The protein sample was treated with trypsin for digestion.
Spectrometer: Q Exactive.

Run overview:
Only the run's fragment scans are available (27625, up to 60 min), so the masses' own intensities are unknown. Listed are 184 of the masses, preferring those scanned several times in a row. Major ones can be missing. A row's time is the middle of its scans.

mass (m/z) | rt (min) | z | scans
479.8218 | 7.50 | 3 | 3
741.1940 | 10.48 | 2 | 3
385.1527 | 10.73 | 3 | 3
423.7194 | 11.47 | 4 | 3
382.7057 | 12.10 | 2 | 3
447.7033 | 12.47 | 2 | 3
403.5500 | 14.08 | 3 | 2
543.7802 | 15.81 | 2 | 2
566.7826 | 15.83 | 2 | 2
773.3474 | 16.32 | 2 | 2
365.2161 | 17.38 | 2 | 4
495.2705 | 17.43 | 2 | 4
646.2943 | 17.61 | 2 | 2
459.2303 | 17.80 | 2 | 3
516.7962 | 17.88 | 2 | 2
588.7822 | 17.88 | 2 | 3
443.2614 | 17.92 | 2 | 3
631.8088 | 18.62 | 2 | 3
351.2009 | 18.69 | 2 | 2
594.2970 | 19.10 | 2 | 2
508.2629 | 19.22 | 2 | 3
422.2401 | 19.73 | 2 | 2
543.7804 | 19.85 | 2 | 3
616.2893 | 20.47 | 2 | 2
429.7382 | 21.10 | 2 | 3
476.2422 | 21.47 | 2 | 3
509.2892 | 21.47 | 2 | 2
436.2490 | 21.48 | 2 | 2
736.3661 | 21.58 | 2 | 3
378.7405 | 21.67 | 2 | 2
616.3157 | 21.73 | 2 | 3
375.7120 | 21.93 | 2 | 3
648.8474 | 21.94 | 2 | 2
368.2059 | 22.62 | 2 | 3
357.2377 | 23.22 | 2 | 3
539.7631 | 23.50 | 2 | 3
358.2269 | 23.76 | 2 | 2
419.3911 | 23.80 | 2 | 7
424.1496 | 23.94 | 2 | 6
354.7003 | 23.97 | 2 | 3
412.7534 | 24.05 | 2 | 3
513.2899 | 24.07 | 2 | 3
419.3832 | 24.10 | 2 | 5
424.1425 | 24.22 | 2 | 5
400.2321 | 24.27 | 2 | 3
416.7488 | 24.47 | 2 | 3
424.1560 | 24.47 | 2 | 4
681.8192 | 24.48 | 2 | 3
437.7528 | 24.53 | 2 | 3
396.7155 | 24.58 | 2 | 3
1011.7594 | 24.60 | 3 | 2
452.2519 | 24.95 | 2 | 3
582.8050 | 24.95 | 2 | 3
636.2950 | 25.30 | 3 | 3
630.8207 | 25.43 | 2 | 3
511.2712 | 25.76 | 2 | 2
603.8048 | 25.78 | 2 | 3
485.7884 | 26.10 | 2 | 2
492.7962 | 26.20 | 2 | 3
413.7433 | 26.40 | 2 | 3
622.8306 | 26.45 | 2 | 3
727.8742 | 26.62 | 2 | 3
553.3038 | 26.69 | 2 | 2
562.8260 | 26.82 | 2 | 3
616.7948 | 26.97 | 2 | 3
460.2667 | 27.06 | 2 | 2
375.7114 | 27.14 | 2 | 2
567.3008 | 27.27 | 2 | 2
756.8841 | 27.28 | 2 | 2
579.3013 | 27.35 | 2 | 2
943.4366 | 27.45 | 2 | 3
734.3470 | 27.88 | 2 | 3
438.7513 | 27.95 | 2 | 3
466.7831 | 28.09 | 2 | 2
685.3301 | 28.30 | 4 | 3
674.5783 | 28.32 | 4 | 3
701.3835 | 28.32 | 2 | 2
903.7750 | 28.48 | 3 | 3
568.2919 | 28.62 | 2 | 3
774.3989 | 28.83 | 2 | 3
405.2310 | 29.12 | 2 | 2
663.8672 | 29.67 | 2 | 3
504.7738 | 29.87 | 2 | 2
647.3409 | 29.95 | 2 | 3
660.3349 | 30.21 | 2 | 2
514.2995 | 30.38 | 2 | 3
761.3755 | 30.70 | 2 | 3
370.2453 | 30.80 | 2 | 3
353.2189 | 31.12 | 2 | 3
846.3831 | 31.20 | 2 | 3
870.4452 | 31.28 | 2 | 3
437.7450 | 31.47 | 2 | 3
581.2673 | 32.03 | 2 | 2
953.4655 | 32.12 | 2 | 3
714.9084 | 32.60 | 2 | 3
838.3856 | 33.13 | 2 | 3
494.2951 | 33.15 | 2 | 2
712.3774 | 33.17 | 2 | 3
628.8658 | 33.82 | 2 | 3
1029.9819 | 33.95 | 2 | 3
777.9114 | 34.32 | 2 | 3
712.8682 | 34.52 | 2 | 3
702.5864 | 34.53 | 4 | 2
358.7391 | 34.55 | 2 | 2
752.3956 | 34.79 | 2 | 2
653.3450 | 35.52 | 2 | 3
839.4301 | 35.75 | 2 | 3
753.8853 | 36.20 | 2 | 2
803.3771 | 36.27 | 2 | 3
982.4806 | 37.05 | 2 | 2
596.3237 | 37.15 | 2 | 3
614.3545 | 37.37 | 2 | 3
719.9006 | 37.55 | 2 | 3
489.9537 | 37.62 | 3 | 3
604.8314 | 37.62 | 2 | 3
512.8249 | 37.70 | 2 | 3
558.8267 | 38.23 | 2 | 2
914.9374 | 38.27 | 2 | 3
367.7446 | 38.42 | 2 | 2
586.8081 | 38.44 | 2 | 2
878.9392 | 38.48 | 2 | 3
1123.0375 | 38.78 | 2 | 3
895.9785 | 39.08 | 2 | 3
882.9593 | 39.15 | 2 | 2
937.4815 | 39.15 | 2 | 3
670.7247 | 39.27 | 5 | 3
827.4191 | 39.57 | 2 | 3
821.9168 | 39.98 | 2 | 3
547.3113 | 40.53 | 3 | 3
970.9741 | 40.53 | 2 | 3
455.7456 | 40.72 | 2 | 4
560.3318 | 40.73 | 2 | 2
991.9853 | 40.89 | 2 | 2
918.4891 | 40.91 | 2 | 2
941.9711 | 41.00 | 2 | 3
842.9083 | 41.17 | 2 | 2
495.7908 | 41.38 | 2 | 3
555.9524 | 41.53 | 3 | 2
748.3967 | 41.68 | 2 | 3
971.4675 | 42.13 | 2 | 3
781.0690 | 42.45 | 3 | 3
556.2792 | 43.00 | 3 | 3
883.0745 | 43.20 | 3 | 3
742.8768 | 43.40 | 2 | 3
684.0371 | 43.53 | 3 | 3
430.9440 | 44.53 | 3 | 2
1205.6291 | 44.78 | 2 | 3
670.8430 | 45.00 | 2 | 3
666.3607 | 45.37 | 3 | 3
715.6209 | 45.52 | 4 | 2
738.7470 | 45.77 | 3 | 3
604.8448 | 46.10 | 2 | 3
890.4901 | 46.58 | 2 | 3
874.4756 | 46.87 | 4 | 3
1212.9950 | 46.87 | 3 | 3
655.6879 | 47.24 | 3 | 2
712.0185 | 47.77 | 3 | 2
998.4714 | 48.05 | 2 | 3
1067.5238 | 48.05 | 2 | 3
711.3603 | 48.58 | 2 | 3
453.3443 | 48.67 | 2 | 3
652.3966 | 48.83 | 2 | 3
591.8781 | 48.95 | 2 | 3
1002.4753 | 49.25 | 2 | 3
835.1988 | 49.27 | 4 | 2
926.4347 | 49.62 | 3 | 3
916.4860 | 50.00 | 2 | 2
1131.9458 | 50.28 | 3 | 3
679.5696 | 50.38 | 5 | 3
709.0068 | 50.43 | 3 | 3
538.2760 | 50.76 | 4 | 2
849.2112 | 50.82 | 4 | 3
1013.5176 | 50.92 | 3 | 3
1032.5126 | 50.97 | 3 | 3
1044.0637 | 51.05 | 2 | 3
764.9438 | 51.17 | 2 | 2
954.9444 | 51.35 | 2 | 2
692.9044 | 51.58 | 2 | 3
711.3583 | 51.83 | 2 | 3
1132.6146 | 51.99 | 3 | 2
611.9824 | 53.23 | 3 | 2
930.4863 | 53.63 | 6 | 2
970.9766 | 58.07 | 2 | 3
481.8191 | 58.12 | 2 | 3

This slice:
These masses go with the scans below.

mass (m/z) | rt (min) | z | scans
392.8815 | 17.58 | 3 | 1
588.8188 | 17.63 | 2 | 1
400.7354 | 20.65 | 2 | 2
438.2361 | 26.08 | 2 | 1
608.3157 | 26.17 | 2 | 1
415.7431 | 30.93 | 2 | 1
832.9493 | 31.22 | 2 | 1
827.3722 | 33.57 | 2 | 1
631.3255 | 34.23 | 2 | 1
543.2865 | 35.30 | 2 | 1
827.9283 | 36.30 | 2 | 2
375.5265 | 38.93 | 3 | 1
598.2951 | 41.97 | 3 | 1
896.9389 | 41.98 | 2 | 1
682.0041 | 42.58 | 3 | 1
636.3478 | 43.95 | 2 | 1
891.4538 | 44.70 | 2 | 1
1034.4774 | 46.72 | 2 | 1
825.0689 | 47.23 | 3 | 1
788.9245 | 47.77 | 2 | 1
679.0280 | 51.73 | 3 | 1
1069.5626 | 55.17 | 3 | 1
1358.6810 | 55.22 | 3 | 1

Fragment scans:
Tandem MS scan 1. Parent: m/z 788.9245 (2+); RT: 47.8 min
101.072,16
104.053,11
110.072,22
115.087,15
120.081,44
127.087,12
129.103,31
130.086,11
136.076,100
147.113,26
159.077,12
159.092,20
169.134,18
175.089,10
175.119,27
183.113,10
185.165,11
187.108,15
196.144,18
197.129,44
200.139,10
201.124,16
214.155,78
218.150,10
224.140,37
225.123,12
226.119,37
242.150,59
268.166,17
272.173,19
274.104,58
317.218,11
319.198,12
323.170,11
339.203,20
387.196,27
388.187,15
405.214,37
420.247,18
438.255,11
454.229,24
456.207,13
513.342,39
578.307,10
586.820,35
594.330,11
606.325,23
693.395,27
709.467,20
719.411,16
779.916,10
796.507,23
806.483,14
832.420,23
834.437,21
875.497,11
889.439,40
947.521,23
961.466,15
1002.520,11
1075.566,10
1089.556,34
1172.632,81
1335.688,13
Leading candidate: QLYPQLDLWTTAK
Reliability: almost certain, 99%
Next best: none close
Ions assigned:
101.072: a1
129.103: y1-H2O
130.086: y1-NH3
136.076: immonium Y
147.113: y1
159.092: immonium W
200.139: y2-H2O
201.124: y2-NH3
214.155: a2
218.150: y2
224.140: b2-H2O
225.123: b2-NH3
226.119: internal PQ
242.150: b2
319.198: y3
339.203: internal PQL
388.187: b3-NH3
405.214: b3
420.247: y4
454.229: internal PQLD
578.307: y10-NH3++
586.820: y10++
606.325: y5
719.411: y6
779.916: precursor-H2O++
834.437: y7
947.521: y8
1172.632: y10
1335.688: y11

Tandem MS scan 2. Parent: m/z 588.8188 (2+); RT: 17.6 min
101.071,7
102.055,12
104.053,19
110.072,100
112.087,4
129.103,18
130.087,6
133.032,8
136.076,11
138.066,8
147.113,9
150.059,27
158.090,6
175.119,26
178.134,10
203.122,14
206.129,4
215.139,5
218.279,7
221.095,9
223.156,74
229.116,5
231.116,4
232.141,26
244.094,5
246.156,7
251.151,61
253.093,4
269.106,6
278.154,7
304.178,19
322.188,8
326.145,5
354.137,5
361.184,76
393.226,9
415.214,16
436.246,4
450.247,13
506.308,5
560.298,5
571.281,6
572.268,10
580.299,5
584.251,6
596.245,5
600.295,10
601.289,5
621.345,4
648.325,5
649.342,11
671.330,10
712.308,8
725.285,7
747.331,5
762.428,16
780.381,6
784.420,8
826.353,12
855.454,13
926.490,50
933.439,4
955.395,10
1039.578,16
Leading candidate: HLAALAGQHMK
Reliability: almost certain, 99%
Next best: none close
Ions assigned:
101.071: immonium Q
104.053: immonium M
110.072: immonium H
129.103: y1-H2O
130.087: y1-NH3
147.113: y1
223.156: a2
251.151: b2
269.106: internal HM
278.154: y2
304.178: b3-H2O
322.188: b3
393.226: b4
415.214: y3
450.247: b9++
506.308: b5
600.295: y5
671.330: y6
762.428: b8
784.420: y7
855.454: y8
926.490: y9
1039.578: y10

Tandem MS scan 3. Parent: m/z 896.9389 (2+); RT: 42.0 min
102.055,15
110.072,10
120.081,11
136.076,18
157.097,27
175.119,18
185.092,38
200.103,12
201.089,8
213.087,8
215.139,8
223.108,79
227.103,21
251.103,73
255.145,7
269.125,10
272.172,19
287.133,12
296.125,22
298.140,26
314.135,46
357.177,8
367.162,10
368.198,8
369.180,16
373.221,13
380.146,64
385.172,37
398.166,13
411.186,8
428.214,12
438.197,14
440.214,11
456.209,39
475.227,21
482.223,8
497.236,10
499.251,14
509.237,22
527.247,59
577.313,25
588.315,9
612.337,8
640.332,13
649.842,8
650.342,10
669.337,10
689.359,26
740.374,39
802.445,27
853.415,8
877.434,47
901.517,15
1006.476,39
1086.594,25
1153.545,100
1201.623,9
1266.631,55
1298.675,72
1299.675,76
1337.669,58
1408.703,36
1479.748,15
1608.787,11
Leading candidate: SPEAAAIFEHYGFTPR
Reliability: almost certain, 99%
Next best: none close
Ions assigned:
102.055: immonium E
110.072: immonium H
120.081: immonium F
136.076: immonium Y
157.097: a2
175.119: y1
185.092: b2
201.089: internal EA
227.103: internal PE
255.145: y2-NH3
272.172: y2
296.125: b3-H2O
298.140: internal PEA
314.135: b3
357.177: a4
367.162: b4-H2O
369.180: internal PEAA
373.221: y3
385.172: b4
428.214: a5
438.197: b5-H2O
440.214: internal PEAAA
456.209: b5
499.251: a6
509.237: b6-H2O
527.247: b6
577.313: y5
612.337: a7
640.332: b7
669.337: y11++
740.374: y6
853.415: y15++
877.434: y7
1006.476: y8
1153.545: y9
1266.631: y10
1337.669: y11
1408.703: y12
1479.748: y13
1608.787: y14

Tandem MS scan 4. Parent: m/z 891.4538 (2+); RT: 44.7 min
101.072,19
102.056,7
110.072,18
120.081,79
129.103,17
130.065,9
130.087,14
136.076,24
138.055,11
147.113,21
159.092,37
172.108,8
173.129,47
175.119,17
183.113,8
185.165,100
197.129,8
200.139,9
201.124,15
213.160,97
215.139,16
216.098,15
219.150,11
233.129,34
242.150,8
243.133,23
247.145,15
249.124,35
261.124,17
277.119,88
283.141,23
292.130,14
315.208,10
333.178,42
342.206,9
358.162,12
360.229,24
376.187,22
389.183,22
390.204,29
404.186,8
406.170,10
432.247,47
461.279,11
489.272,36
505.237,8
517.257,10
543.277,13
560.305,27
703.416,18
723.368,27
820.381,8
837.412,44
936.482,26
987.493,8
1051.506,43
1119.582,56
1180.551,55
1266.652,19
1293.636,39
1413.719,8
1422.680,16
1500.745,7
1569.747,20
Leading candidate: IVFELEDVNYQVGEK
Reliability: almost certain, 99%
Next best: none close
Ions assigned:
101.072: immonium Q
102.056: immonium E
120.081: immonium F
129.103: y1-H2O
130.087: y1-NH3
136.076: immonium Y
147.113: y1
185.165: a2
213.160: b2
215.139: internal EL-CO
219.150: internal VF-CO
243.133: internal EL
247.145: internal VF
249.124: internal FE-CO
277.119: internal FE
292.130: internal YQ
333.178: y3
358.162: internal LED
360.229: b3
376.187: internal VFE
390.204: internal FEL
406.170: internal NYQ
432.247: y4
461.279: a4
489.272: b4
517.257: y9-H2O++
543.277: y5-NH3
560.305: y5
723.368: y6
820.381: y7-NH3
837.412: y7
936.482: y8
1051.506: y9
1180.551: y10
1293.636: y11
1422.680: y12
1569.747: y13

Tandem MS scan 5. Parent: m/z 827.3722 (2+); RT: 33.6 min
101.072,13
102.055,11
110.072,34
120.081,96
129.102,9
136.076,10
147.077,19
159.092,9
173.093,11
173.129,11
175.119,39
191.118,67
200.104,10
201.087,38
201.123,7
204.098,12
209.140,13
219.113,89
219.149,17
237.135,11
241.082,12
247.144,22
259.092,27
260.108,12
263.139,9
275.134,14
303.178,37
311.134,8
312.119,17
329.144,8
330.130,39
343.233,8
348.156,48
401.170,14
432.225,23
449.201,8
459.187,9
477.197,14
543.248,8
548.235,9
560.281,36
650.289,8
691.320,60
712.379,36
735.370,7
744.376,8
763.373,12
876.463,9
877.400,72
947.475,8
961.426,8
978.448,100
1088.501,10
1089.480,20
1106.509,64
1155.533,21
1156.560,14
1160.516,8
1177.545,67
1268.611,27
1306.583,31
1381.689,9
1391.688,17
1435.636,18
Leading candidate: FAEEAQTWMQEQR
Reliability: almost certain, 99%
Next best: none close
Ions assigned:
101.072: immonium Q
102.055: immonium E
120.081: immonium F
159.092: immonium W
173.093: internal AE-CO
175.119: y1
191.118: a2
200.104: internal AQ
201.087: internal AE
219.113: b2
241.082: internal EE-H2O
259.092: internal EE
260.108: internal MQ
303.178: y2
311.134: internal EAQ-H2O
312.119: internal AEE-H2O
329.144: internal EAQ
330.130: internal AEE
348.156: b3
401.170: internal AEEA
432.225: y3
449.201: a4
459.187: b4-H2O
477.197: b4
543.248: y4-NH3
548.235: b5
560.281: y4
691.320: y5
877.400: y6
961.426: y7-NH3
978.448: y7
1088.501: y8-H2O
1089.480: y8-NH3
1106.509: y8
1160.516: y9-NH3
1177.545: y9
1306.583: y10
1435.636: y11

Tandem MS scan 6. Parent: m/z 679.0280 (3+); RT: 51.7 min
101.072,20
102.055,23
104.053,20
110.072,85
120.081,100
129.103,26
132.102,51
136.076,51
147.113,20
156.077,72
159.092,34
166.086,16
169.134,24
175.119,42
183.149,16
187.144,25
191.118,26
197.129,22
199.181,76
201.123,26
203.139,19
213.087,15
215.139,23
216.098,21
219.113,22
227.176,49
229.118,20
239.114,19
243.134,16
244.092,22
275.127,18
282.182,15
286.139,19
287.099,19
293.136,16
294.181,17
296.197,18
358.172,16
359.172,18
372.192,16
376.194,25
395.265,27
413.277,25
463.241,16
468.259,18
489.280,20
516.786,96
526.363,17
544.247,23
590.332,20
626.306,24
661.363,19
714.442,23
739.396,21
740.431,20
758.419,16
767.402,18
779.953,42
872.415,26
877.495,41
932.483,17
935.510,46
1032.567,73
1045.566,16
Leading candidate: QFLGDVETLPPVLYGLHH
Reliability: highly likely, 90%
Next best: none close
Ions assigned:
101.072: a1
102.055: immonium E
110.072: immonium H
120.081: immonium F
136.076: immonium Y
156.077: y1
275.127: y2-H2O
286.139: internal LGD
293.136: y2
294.181: internal PPV
372.192: b3-NH3
463.241: y4
468.259: y8++
516.786: y9++
544.247: b5-NH3
626.306: y5
739.396: y6
872.415: b8-H2O
935.510: y8
1032.567: y9

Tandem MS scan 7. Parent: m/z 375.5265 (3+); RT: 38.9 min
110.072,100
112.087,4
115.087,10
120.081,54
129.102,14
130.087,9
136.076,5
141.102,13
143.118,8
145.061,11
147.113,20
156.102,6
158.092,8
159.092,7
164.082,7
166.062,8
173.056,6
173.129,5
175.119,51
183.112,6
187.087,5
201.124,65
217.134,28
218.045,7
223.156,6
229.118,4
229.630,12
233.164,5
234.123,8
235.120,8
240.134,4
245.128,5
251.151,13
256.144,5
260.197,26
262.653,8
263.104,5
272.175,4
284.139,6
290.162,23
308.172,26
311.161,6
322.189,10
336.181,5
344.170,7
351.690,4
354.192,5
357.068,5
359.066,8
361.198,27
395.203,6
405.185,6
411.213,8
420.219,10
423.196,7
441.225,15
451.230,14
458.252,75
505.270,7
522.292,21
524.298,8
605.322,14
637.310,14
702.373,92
Leading candidate: DGLHPFPWR
Reliability: almost certain, 99%
Next best: none close
Ions assigned:
110.072: immonium H
112.087: immonium R-NH3
120.081: immonium F
145.061: a2
158.092: y1-NH3
159.092: immonium W
173.056: b2
175.119: y1
217.134: internal PF-CO
223.156: internal LH-CO
229.630: y3++
235.120: internal HP
245.128: internal PF
251.151: internal LH
256.144: internal PW-CO
284.139: internal PW
308.172: internal GLH
344.170: y2-NH3
351.690: y5++
361.198: y2
395.203: a4
405.185: b4-H2O
420.219: y6++
423.196: b4
441.225: y3-NH3
458.252: y3
505.270: y8++
605.322: y4
702.373: y5

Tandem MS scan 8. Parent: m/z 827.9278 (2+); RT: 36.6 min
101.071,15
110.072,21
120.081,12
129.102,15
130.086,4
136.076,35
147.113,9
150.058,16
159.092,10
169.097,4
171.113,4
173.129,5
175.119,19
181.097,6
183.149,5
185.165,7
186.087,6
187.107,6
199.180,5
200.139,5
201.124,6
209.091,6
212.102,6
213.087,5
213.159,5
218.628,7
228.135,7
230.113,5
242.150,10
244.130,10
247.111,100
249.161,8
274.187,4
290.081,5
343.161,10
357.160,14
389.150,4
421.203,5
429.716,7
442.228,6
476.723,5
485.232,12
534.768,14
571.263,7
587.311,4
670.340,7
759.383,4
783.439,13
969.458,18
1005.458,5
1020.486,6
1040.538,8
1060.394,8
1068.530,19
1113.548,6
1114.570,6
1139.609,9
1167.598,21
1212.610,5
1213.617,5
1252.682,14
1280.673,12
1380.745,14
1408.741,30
Leading candidate: DRPMAVNGQVVIQPM
Reliability: almost certain, 99%
Next best: none close
Ions assigned:
101.071: immonium Q
150.058: y1
247.111: y2
357.160: y3-H2O
421.203: b8++
476.723: b9-NH3++
485.232: b9++
534.768: b10++
571.263: b5
670.340: b6
969.458: b9
1040.538: a10
1068.530: b10
1167.598: b11
1252.682: a12
1280.673: b12
1380.745: a13
1408.741: b13

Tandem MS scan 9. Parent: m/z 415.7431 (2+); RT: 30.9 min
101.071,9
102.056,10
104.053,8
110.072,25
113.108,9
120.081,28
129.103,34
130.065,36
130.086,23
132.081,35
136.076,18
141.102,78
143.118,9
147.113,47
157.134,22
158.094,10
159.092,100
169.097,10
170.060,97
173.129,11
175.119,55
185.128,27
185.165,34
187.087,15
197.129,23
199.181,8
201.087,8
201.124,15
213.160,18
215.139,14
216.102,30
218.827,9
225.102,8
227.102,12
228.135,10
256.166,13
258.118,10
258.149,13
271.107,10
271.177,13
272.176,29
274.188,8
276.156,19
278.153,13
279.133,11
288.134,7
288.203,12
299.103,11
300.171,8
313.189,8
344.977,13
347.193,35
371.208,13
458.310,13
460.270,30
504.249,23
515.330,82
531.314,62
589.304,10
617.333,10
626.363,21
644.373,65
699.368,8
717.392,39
Leading candidate: IWALAEK
Reliability: almost certain, 99%
Next best: none close
Ions assigned:
102.056: immonium E
129.103: y1-H2O
130.086: y1-NH3
147.113: y1
159.092: immonium W
256.166: internal ALA
272.176: a2
276.156: y2
300.171: b2
347.193: y3
371.208: b3
531.314: y5
717.392: y6

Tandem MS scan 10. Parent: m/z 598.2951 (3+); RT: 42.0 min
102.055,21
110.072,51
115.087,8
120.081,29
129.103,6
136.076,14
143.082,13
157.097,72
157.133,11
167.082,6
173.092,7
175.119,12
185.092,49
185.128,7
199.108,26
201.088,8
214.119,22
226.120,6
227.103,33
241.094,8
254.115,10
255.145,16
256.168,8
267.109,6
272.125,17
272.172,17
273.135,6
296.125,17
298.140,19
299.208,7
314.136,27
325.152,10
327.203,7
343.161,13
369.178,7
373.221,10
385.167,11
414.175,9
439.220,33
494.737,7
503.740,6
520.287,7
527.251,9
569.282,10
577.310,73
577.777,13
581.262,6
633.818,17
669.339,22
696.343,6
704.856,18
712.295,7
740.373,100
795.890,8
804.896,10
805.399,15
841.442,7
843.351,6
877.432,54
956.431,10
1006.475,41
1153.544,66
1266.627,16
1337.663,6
Same neutral mass as scan 3, in a different charge state and at about the same time. Shared peaks include scan 3's y5, y6, y7, y8, y9, y10, y11 and y11++.
Leading candidate: SPEAAAIFEHYGFTPR
Reliability: almost certain, 99%
Next best: none close
Ions assigned:
102.055: immonium E
110.072: immonium H
115.087: internal AA-CO
120.081: immonium F
136.076: immonium Y
143.082: internal AA
157.097: a2
157.133: internal AI-CO
167.082: b2-H2O
173.092: internal EA-CO
175.119: y1
185.092: b2
185.128: internal AI
199.108: internal TP
201.088: internal EA
214.119: internal AAA
227.103: internal PE
254.115: internal EAA-H2O
255.145: y2-NH3
256.168: internal AAI
267.109: internal EH
272.125: internal EAA
272.172: y2
296.125: b3-H2O
298.140: internal PEA
314.136: b3
327.203: internal AAAI
343.161: internal EAAA
369.178: internal PEAA
373.221: y3
414.175: internal FEH
439.220: y7++
494.737: y8-H2O++
503.740: y8++
520.287: y4
527.251: b6
569.282: y15+++
577.310: y5
633.818: y10++
669.339: y11++
696.343: y12-NH3++
704.856: y12++
740.373: y6
795.890: y14-H2O++
804.896: y14++
805.399: y14++ M+1
877.432: y7
1006.475: y8
1153.544: y9
1266.627: y10
1337.663: y11

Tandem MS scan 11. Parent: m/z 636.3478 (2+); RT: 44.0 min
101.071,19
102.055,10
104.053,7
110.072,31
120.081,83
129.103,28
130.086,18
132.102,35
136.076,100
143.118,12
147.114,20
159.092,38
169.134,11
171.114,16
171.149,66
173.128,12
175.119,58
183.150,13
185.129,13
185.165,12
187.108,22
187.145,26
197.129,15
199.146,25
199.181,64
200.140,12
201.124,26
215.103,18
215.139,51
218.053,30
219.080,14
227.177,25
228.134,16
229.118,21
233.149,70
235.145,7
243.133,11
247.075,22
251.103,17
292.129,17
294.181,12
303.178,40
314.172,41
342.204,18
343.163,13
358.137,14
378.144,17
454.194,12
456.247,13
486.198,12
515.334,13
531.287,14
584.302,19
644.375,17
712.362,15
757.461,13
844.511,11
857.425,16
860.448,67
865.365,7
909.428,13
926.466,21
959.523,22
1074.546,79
Leading candidate: LIDNQQVDLTL
Reliability: almost certain, 99%
Next best: none close
Ions assigned:
101.071: immonium Q
132.102: y1
199.181: a2
215.139: y2-H2O
227.177: b2
233.149: y2
342.204: b3
343.163: internal IDN
358.137: internal DNQ
456.247: b4
486.198: internal DNQQ
584.302: b5
712.362: b6
909.428: b8-NH3
926.466: b8

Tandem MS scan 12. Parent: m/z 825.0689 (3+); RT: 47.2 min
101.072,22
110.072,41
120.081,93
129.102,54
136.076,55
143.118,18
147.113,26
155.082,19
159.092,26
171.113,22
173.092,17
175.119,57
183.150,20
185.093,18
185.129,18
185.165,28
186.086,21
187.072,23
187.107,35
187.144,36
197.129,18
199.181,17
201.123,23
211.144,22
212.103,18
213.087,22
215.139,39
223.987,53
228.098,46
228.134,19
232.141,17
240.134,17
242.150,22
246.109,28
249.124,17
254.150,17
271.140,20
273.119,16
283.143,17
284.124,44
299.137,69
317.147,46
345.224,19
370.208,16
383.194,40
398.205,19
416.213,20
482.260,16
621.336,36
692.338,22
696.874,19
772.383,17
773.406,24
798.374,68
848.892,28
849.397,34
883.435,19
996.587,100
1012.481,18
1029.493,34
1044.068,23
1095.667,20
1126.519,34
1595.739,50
Leading candidate: SGTAVFTLTPDEKNEFDFEIGR
Reliability: almost certain, 99%
Next best: none close
Ions assigned:
120.081: immonium F
175.119: y1
228.098: b3-H2O
232.141: y2
246.109: b3
299.137: b4-H2O
317.147: b4
345.224: y3
398.205: b5-H2O
416.213: b5
621.336: y5
692.338: y11++
798.374: y13++
848.892: y14++
849.397: y14++ M+1
883.435: y7
1012.481: y8
1029.493: y17++
1126.519: y9
1595.739: y13

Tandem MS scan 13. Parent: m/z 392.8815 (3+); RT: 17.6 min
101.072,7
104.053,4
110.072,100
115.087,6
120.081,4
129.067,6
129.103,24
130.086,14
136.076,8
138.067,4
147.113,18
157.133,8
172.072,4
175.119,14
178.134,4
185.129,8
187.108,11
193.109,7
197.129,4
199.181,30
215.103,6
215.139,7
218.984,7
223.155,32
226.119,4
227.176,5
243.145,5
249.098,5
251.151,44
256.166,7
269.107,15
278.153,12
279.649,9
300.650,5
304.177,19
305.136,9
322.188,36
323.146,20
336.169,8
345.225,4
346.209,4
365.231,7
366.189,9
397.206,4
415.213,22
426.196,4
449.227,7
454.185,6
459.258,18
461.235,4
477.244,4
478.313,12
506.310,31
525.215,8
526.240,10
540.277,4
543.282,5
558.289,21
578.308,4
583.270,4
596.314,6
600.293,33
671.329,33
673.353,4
Same neutral mass as scan 2, at another charge and at about the same time. Recurring here: scan 2's b2, b3, b5, y1, y2, y3, y5 and y6.
Leading candidate: HLAALAGQHMK
Reliability: almost certain, 99%
Next best: none close
Ions assigned:
101.072: immonium Q
104.053: immonium M
110.072: immonium H
129.067: internal AG
129.103: y1-H2O
130.086: y1-NH3
147.113: y1
157.133: internal LA-CO
185.129: internal LA
223.155: a2
251.151: b2
256.166: internal LAA
269.107: internal HM
278.153: y2
300.650: y5++
304.177: b3-H2O
322.188: b3
323.146: internal GQH
336.169: y6++
397.206: y3-H2O
415.213: y3
454.185: internal GQHM
478.313: a5
506.310: b5
526.240: y4-NH3
583.270: y5-NH3
600.293: y5
671.329: y6

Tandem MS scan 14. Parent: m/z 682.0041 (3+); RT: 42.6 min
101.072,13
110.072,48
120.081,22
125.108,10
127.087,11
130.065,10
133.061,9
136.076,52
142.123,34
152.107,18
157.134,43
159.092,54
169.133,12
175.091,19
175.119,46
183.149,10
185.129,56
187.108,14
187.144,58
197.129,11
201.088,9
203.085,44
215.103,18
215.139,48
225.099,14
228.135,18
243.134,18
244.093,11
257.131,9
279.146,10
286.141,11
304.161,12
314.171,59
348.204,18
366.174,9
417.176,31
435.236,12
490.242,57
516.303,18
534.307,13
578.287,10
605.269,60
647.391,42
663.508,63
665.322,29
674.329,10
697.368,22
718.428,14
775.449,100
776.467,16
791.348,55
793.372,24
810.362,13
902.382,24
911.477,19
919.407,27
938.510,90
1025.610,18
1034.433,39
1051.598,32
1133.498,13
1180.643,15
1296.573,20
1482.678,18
Leading candidate: LTPIHSVYVDQWDWER
Reliability: almost certain, 99%
Next best: none close
Ions assigned:
101.072: immonium Q
110.072: immonium H
136.076: immonium Y
159.092: immonium W
175.119: y1
187.144: a2
197.129: b2-H2O
215.139: b2
304.161: y2
348.204: internal PIH
435.236: internal PIHS
490.242: y3
534.307: internal PIHSV
605.269: y4
697.368: internal PIHSVY
791.348: y5
810.362: y12++
902.382: y6-NH3
919.407: y6
1034.433: y7
1133.498: y8
1296.573: y9
1482.678: y11

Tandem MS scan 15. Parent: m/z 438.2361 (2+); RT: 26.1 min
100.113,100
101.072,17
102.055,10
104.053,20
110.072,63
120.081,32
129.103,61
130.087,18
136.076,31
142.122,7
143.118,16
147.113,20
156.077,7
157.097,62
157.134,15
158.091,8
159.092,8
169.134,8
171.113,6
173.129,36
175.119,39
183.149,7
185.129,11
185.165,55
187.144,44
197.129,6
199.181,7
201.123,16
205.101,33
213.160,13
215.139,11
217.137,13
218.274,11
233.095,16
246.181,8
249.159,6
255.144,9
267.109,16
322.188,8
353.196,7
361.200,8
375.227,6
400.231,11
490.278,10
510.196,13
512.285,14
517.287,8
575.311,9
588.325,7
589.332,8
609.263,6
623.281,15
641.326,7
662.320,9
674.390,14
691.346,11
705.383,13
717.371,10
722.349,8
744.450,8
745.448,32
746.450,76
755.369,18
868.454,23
Leading candidate: unassigned

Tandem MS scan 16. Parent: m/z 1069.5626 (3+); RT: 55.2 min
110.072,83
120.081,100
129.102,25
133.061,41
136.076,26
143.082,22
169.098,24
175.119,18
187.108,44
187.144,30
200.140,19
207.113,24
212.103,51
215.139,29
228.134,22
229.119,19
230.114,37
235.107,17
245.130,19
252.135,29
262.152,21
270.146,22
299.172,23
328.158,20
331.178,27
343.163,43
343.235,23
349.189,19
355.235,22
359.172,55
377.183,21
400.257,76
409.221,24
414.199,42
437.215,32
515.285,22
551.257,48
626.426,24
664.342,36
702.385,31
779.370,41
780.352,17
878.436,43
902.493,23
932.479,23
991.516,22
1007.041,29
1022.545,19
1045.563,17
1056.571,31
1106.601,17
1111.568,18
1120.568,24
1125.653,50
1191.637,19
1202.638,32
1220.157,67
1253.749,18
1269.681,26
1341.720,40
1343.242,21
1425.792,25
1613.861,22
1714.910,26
Leading candidate: AASFFGSVGGNVVAQVTGMGDKPSLSDLIGPVK isolated at M+1
Reliability: almost certain, 99%
Next best: none close
Ions assigned:
120.081: immonium F
129.102: y1-H2O
143.082: b2
212.103: b3-H2O
230.114: b3
299.172: internal VAQ
343.235: y3
349.189: a4
359.172: b4-H2O
377.183: b4
400.257: y4
626.426: y6
1007.041: y20++
1056.571: y21++
1125.653: y11
1191.637: y24++
1220.157: y25++
1253.749: y12
1269.681: y26++
1341.720: y28++
1425.792: y14
1613.861: y16
1714.910: y17

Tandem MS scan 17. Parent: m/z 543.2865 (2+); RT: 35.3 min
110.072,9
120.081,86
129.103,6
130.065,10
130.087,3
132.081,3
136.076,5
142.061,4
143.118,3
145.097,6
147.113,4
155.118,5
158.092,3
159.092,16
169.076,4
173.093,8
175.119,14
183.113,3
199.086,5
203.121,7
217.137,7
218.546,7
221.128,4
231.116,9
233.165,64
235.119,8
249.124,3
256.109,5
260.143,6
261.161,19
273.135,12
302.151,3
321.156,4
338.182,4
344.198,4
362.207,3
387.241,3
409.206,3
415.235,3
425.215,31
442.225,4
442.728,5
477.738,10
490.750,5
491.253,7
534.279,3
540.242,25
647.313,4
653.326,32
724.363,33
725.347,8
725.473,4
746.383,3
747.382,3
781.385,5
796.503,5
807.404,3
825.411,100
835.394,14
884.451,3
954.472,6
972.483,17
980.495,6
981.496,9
Leading candidate: LFTALDSYR
Reliability: almost certain, 99%
Next best: none close
Ions assigned:
120.081: immonium F
136.076: immonium Y
145.097: internal TA-CO
158.092: y1-NH3
173.093: internal TA
175.119: y1
221.128: internal FT-CO
233.165: a2
249.124: internal FT
261.161: b2
321.156: y2-NH3
338.182: y2
344.198: b3-H2O
362.207: b3
415.235: b4-H2O
425.215: y3
477.738: y8-H2O++
534.279: precursor-H2O++
540.242: y4
653.326: y5
724.363: y6
807.404: y7-H2O
825.411: y7
954.472: y8-H2O
972.483: y8
Probable co-eluting peptide: NWVMIPHVTHFDK (3+), giving y1 147.113, y3 409.206, y5 647.313, y6 746.383, y8 980.495

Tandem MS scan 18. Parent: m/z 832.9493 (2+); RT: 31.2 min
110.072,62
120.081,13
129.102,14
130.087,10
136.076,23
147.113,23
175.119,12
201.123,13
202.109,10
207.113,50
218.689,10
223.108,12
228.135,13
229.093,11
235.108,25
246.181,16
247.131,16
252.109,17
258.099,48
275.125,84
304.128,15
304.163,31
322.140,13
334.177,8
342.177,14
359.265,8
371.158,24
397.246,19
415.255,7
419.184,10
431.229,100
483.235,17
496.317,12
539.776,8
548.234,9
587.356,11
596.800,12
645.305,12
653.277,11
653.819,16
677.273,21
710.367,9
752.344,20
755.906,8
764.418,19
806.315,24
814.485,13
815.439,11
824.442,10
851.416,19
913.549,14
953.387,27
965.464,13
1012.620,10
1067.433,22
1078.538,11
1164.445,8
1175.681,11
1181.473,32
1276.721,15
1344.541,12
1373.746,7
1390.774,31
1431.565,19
Leading candidate: HHNTYVVNLNNLVK
Reliability: almost certain, 99%
Next best: none close
Ions assigned:
110.072: immonium H
129.102: y1-H2O
130.087: y1-NH3
136.076: immonium Y
147.113: y1
228.135: internal NL
229.093: internal NN
246.181: y2
247.131: a2
252.109: internal HN
275.125: b2
342.177: internal NLN
359.265: y3
371.158: b3-H2O
483.235: b8++
539.776: b9++
587.356: y5
596.800: b10++
645.305: b11-NH3++
653.277: b5
653.819: b11++
710.367: b12++
752.344: b6
755.906: y13-NH3++
764.418: y13++
814.485: y7
824.442: precursor-NH3++
851.416: b7
913.549: y8
965.464: b8
1012.620: y9
1078.538: b9
1175.681: y10
1276.721: y11
1373.746: y12-NH3
1390.774: y12

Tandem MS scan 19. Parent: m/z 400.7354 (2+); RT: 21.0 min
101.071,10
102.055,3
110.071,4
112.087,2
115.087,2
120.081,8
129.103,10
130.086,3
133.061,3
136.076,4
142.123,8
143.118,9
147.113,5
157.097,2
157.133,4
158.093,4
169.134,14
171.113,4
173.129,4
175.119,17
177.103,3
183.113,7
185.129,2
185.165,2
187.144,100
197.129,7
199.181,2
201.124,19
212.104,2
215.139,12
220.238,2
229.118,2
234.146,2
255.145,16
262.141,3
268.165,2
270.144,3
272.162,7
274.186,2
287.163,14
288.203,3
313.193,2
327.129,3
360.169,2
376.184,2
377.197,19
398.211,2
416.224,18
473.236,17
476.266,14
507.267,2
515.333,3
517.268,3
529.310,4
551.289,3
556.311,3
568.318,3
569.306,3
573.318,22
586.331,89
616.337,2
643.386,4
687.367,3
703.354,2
Leading candidate: TIGIGSPR
Reliability: almost certain, 98%
Next best: none close
Ions assigned:
112.087: immonium R-NH3
143.118: internal IG-CO
158.093: y1-NH3
171.113: internal IG
175.119: y1
187.144: a2
197.129: b2-H2O
215.139: b2
255.145: y2-NH3
272.162: b3
398.211: y4-H2O
416.224: y4
529.310: y5
568.318: y6-H2O
569.306: y6-NH3
586.331: y6

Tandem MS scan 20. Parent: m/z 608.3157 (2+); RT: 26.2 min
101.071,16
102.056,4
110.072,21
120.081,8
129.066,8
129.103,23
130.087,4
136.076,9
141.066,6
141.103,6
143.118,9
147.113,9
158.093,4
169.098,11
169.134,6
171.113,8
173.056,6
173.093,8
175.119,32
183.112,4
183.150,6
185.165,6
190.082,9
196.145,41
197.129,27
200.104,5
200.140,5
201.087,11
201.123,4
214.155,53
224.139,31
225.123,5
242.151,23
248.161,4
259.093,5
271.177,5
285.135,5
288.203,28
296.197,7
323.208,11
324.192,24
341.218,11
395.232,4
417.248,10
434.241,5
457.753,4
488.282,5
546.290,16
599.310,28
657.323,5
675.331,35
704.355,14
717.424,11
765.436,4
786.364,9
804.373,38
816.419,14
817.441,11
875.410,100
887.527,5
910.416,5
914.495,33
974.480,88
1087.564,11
Leading candidate: QLVAEEEELR
Reliability: almost certain, 99%
Next best: none close
Ions assigned:
101.071: a1
102.056: immonium E
143.118: internal VA-CO
158.093: y1-NH3
171.113: internal VA
173.093: internal AE-CO
175.119: y1
201.087: internal AE
214.155: a2
224.139: b2-H2O
225.123: b2-NH3
242.151: b2
259.093: internal EE
271.177: y2-NH3
288.203: y2
323.208: b3-H2O
324.192: b3-NH3
341.218: b3
395.232: b4-NH3
417.248: y3
546.290: y4
599.310: precursor-H2O++
657.323: y5-H2O
675.331: y5
786.364: y6-H2O
804.373: y6
875.410: y7
910.416: b8-H2O
974.480: y8
1087.564: y9

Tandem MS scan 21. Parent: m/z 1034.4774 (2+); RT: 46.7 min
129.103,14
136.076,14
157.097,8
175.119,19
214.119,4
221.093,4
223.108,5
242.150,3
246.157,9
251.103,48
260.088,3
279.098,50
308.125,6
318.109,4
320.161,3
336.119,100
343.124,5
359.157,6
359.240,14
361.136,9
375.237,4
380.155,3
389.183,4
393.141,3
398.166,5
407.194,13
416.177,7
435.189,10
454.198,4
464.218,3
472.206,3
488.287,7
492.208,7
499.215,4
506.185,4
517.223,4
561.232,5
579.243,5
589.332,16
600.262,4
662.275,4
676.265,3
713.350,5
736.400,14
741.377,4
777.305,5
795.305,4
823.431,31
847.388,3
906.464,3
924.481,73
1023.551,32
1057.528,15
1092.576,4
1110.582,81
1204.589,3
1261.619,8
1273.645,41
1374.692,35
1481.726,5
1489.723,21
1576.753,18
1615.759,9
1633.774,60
Leading candidate: DYGVGSDTYSVTSFTELAR
Reliability: almost certain, 99%
Next best: none close
Ions assigned:
129.103: internal GV-CO
136.076: immonium Y
157.097: internal GV
175.119: y1
214.119: internal GVG
221.093: internal YG
246.157: y2
251.103: a2
260.088: internal GSD
279.098: b2
308.125: a3
318.109: b3-H2O
320.161: internal YGV
336.119: b3
359.157: internal VGSD
359.240: y3
361.136: internal GSDT
407.194: a4
435.189: b4
464.218: a5
488.287: y4
492.208: b5
561.232: b6-H2O
579.243: b6
589.332: y5
676.265: b7-H2O
736.400: y6
777.305: b8-H2O
823.431: y7
906.464: y8-H2O
924.481: y8
1023.551: y9
1092.576: y10-H2O
1110.582: y10
1273.645: y11
1374.692: y12
1489.723: y13
1576.753: y14
1615.759: y15-H2O
1633.774: y15

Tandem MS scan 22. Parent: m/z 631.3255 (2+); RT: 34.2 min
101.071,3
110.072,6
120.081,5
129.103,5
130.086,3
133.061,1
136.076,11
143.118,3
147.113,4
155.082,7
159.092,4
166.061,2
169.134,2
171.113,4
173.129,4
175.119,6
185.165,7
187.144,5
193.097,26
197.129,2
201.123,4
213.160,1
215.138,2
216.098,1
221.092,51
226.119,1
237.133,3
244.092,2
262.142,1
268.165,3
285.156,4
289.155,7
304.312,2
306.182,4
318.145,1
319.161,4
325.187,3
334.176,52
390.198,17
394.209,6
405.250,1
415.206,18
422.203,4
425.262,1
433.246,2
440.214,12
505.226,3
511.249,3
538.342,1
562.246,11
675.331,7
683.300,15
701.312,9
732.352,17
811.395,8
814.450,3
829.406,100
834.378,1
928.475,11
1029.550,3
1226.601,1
Leading candidate: GYIVPGLGDAGDK
Reliability: almost certain, 99%
Next best: none close
Ions assigned:
129.103: y1-H2O
130.086: y1-NH3
136.076: immonium Y
143.118: internal GL-CO
147.113: y1
155.082: internal PG
169.134: internal VP-CO
171.113: internal GL
185.165: internal IV-CO
193.097: a2
197.129: internal VP
213.160: internal IV
221.092: b2
244.092: internal GDA
262.142: y2
268.165: internal PGL
306.182: a3
319.161: y3
325.187: internal PGLG
334.176: b3
390.198: y4
405.250: a4
415.206: y9++
433.246: b4
440.214: internal PGLGD
505.226: y5
511.249: internal PGLGDA
562.246: y6
675.331: y7
732.352: y8
811.395: y9-H2O
829.406: y9
928.475: y10

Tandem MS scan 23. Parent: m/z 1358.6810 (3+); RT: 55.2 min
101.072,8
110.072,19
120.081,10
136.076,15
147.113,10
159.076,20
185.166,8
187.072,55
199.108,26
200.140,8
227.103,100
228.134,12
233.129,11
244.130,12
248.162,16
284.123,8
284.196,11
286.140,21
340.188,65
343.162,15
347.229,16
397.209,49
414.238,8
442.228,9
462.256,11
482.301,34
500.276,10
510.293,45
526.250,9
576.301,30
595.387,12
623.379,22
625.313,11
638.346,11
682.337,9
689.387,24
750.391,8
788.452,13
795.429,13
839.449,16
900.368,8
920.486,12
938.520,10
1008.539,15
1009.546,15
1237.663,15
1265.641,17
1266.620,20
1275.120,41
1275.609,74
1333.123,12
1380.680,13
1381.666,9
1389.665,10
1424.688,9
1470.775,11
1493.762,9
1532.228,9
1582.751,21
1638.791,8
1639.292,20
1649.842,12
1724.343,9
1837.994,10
Leading candidate: DAVPELGILTDVALDPYTTHGQ[Deamidated]DGVIDEQGYVINDVTK isolated at M+2
Reliability: highly likely, 90%
Next best: none close
Ions assigned:
101.072: immonium Q
110.072: immonium H
136.076: immonium Y
147.113: y1
159.076: a2
187.072: b2
199.108: internal PE-CO
200.140: internal IN-CO
227.103: internal PE
228.134: internal IN
248.162: y2
284.196: internal LGI
286.140: b3
340.188: internal PEL
343.162: internal IND
347.229: y3
397.209: internal AVPE
442.228: internal VIND
462.256: y4
510.293: internal PELGI
576.301: y5
623.379: internal PELGIL
625.313: b6
682.337: b7
689.387: y6
788.452: y7
795.429: b8
1008.539: y9
1009.546: b10
1265.641: y11
1275.609: y23++
1333.123: y24++
1380.680: y12
1389.665: y25++
1493.762: y13
1532.228: y28++
1582.751: y29++
1639.292: y30++
1649.842: y15
1724.343: y32++

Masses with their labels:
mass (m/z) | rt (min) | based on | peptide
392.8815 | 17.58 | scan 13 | HLAALAGQHMK
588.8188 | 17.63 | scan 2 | HLAALAGQHMK
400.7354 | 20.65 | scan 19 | TIGIGSPR
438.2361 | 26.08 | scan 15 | no label
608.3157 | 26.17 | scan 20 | QLVAEEEELR
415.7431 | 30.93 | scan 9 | IWALAEK
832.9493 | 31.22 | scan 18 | HHNTYVVNLNNLVK
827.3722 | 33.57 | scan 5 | FAEEAQTWMQEQR
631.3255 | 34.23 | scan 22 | GYIVPGLGDAGDK
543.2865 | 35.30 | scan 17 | LFTALDSYR
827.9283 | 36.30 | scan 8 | DRPMAVNGQVVIQPM
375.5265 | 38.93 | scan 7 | DGLHPFPWR
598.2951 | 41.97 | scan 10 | SPEAAAIFEHYGFTPR
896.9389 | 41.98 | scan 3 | SPEAAAIFEHYGFTPR
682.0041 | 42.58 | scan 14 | LTPIHSVYVDQWDWER
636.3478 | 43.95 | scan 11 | LIDNQQVDLTL
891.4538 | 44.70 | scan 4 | IVFELEDVNYQVGEK
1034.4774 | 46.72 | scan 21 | DYGVGSDTYSVTSFTELAR
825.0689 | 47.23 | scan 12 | SGTAVFTLTPDEKNEFDFEIGR
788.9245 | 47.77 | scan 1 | QLYPQLDLWTTAK
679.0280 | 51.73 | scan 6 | QFLGDVETLPPVLYGLHH
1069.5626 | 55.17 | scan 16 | AASFFGSVGGNVVAQVTGMGDKPSLSDLIGPVK isolated at M+1
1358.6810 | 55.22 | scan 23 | DAVPELGILTDVALDPYTTHGQ[Deamidated]DGVIDEQGYVINDVTK isolated at M+2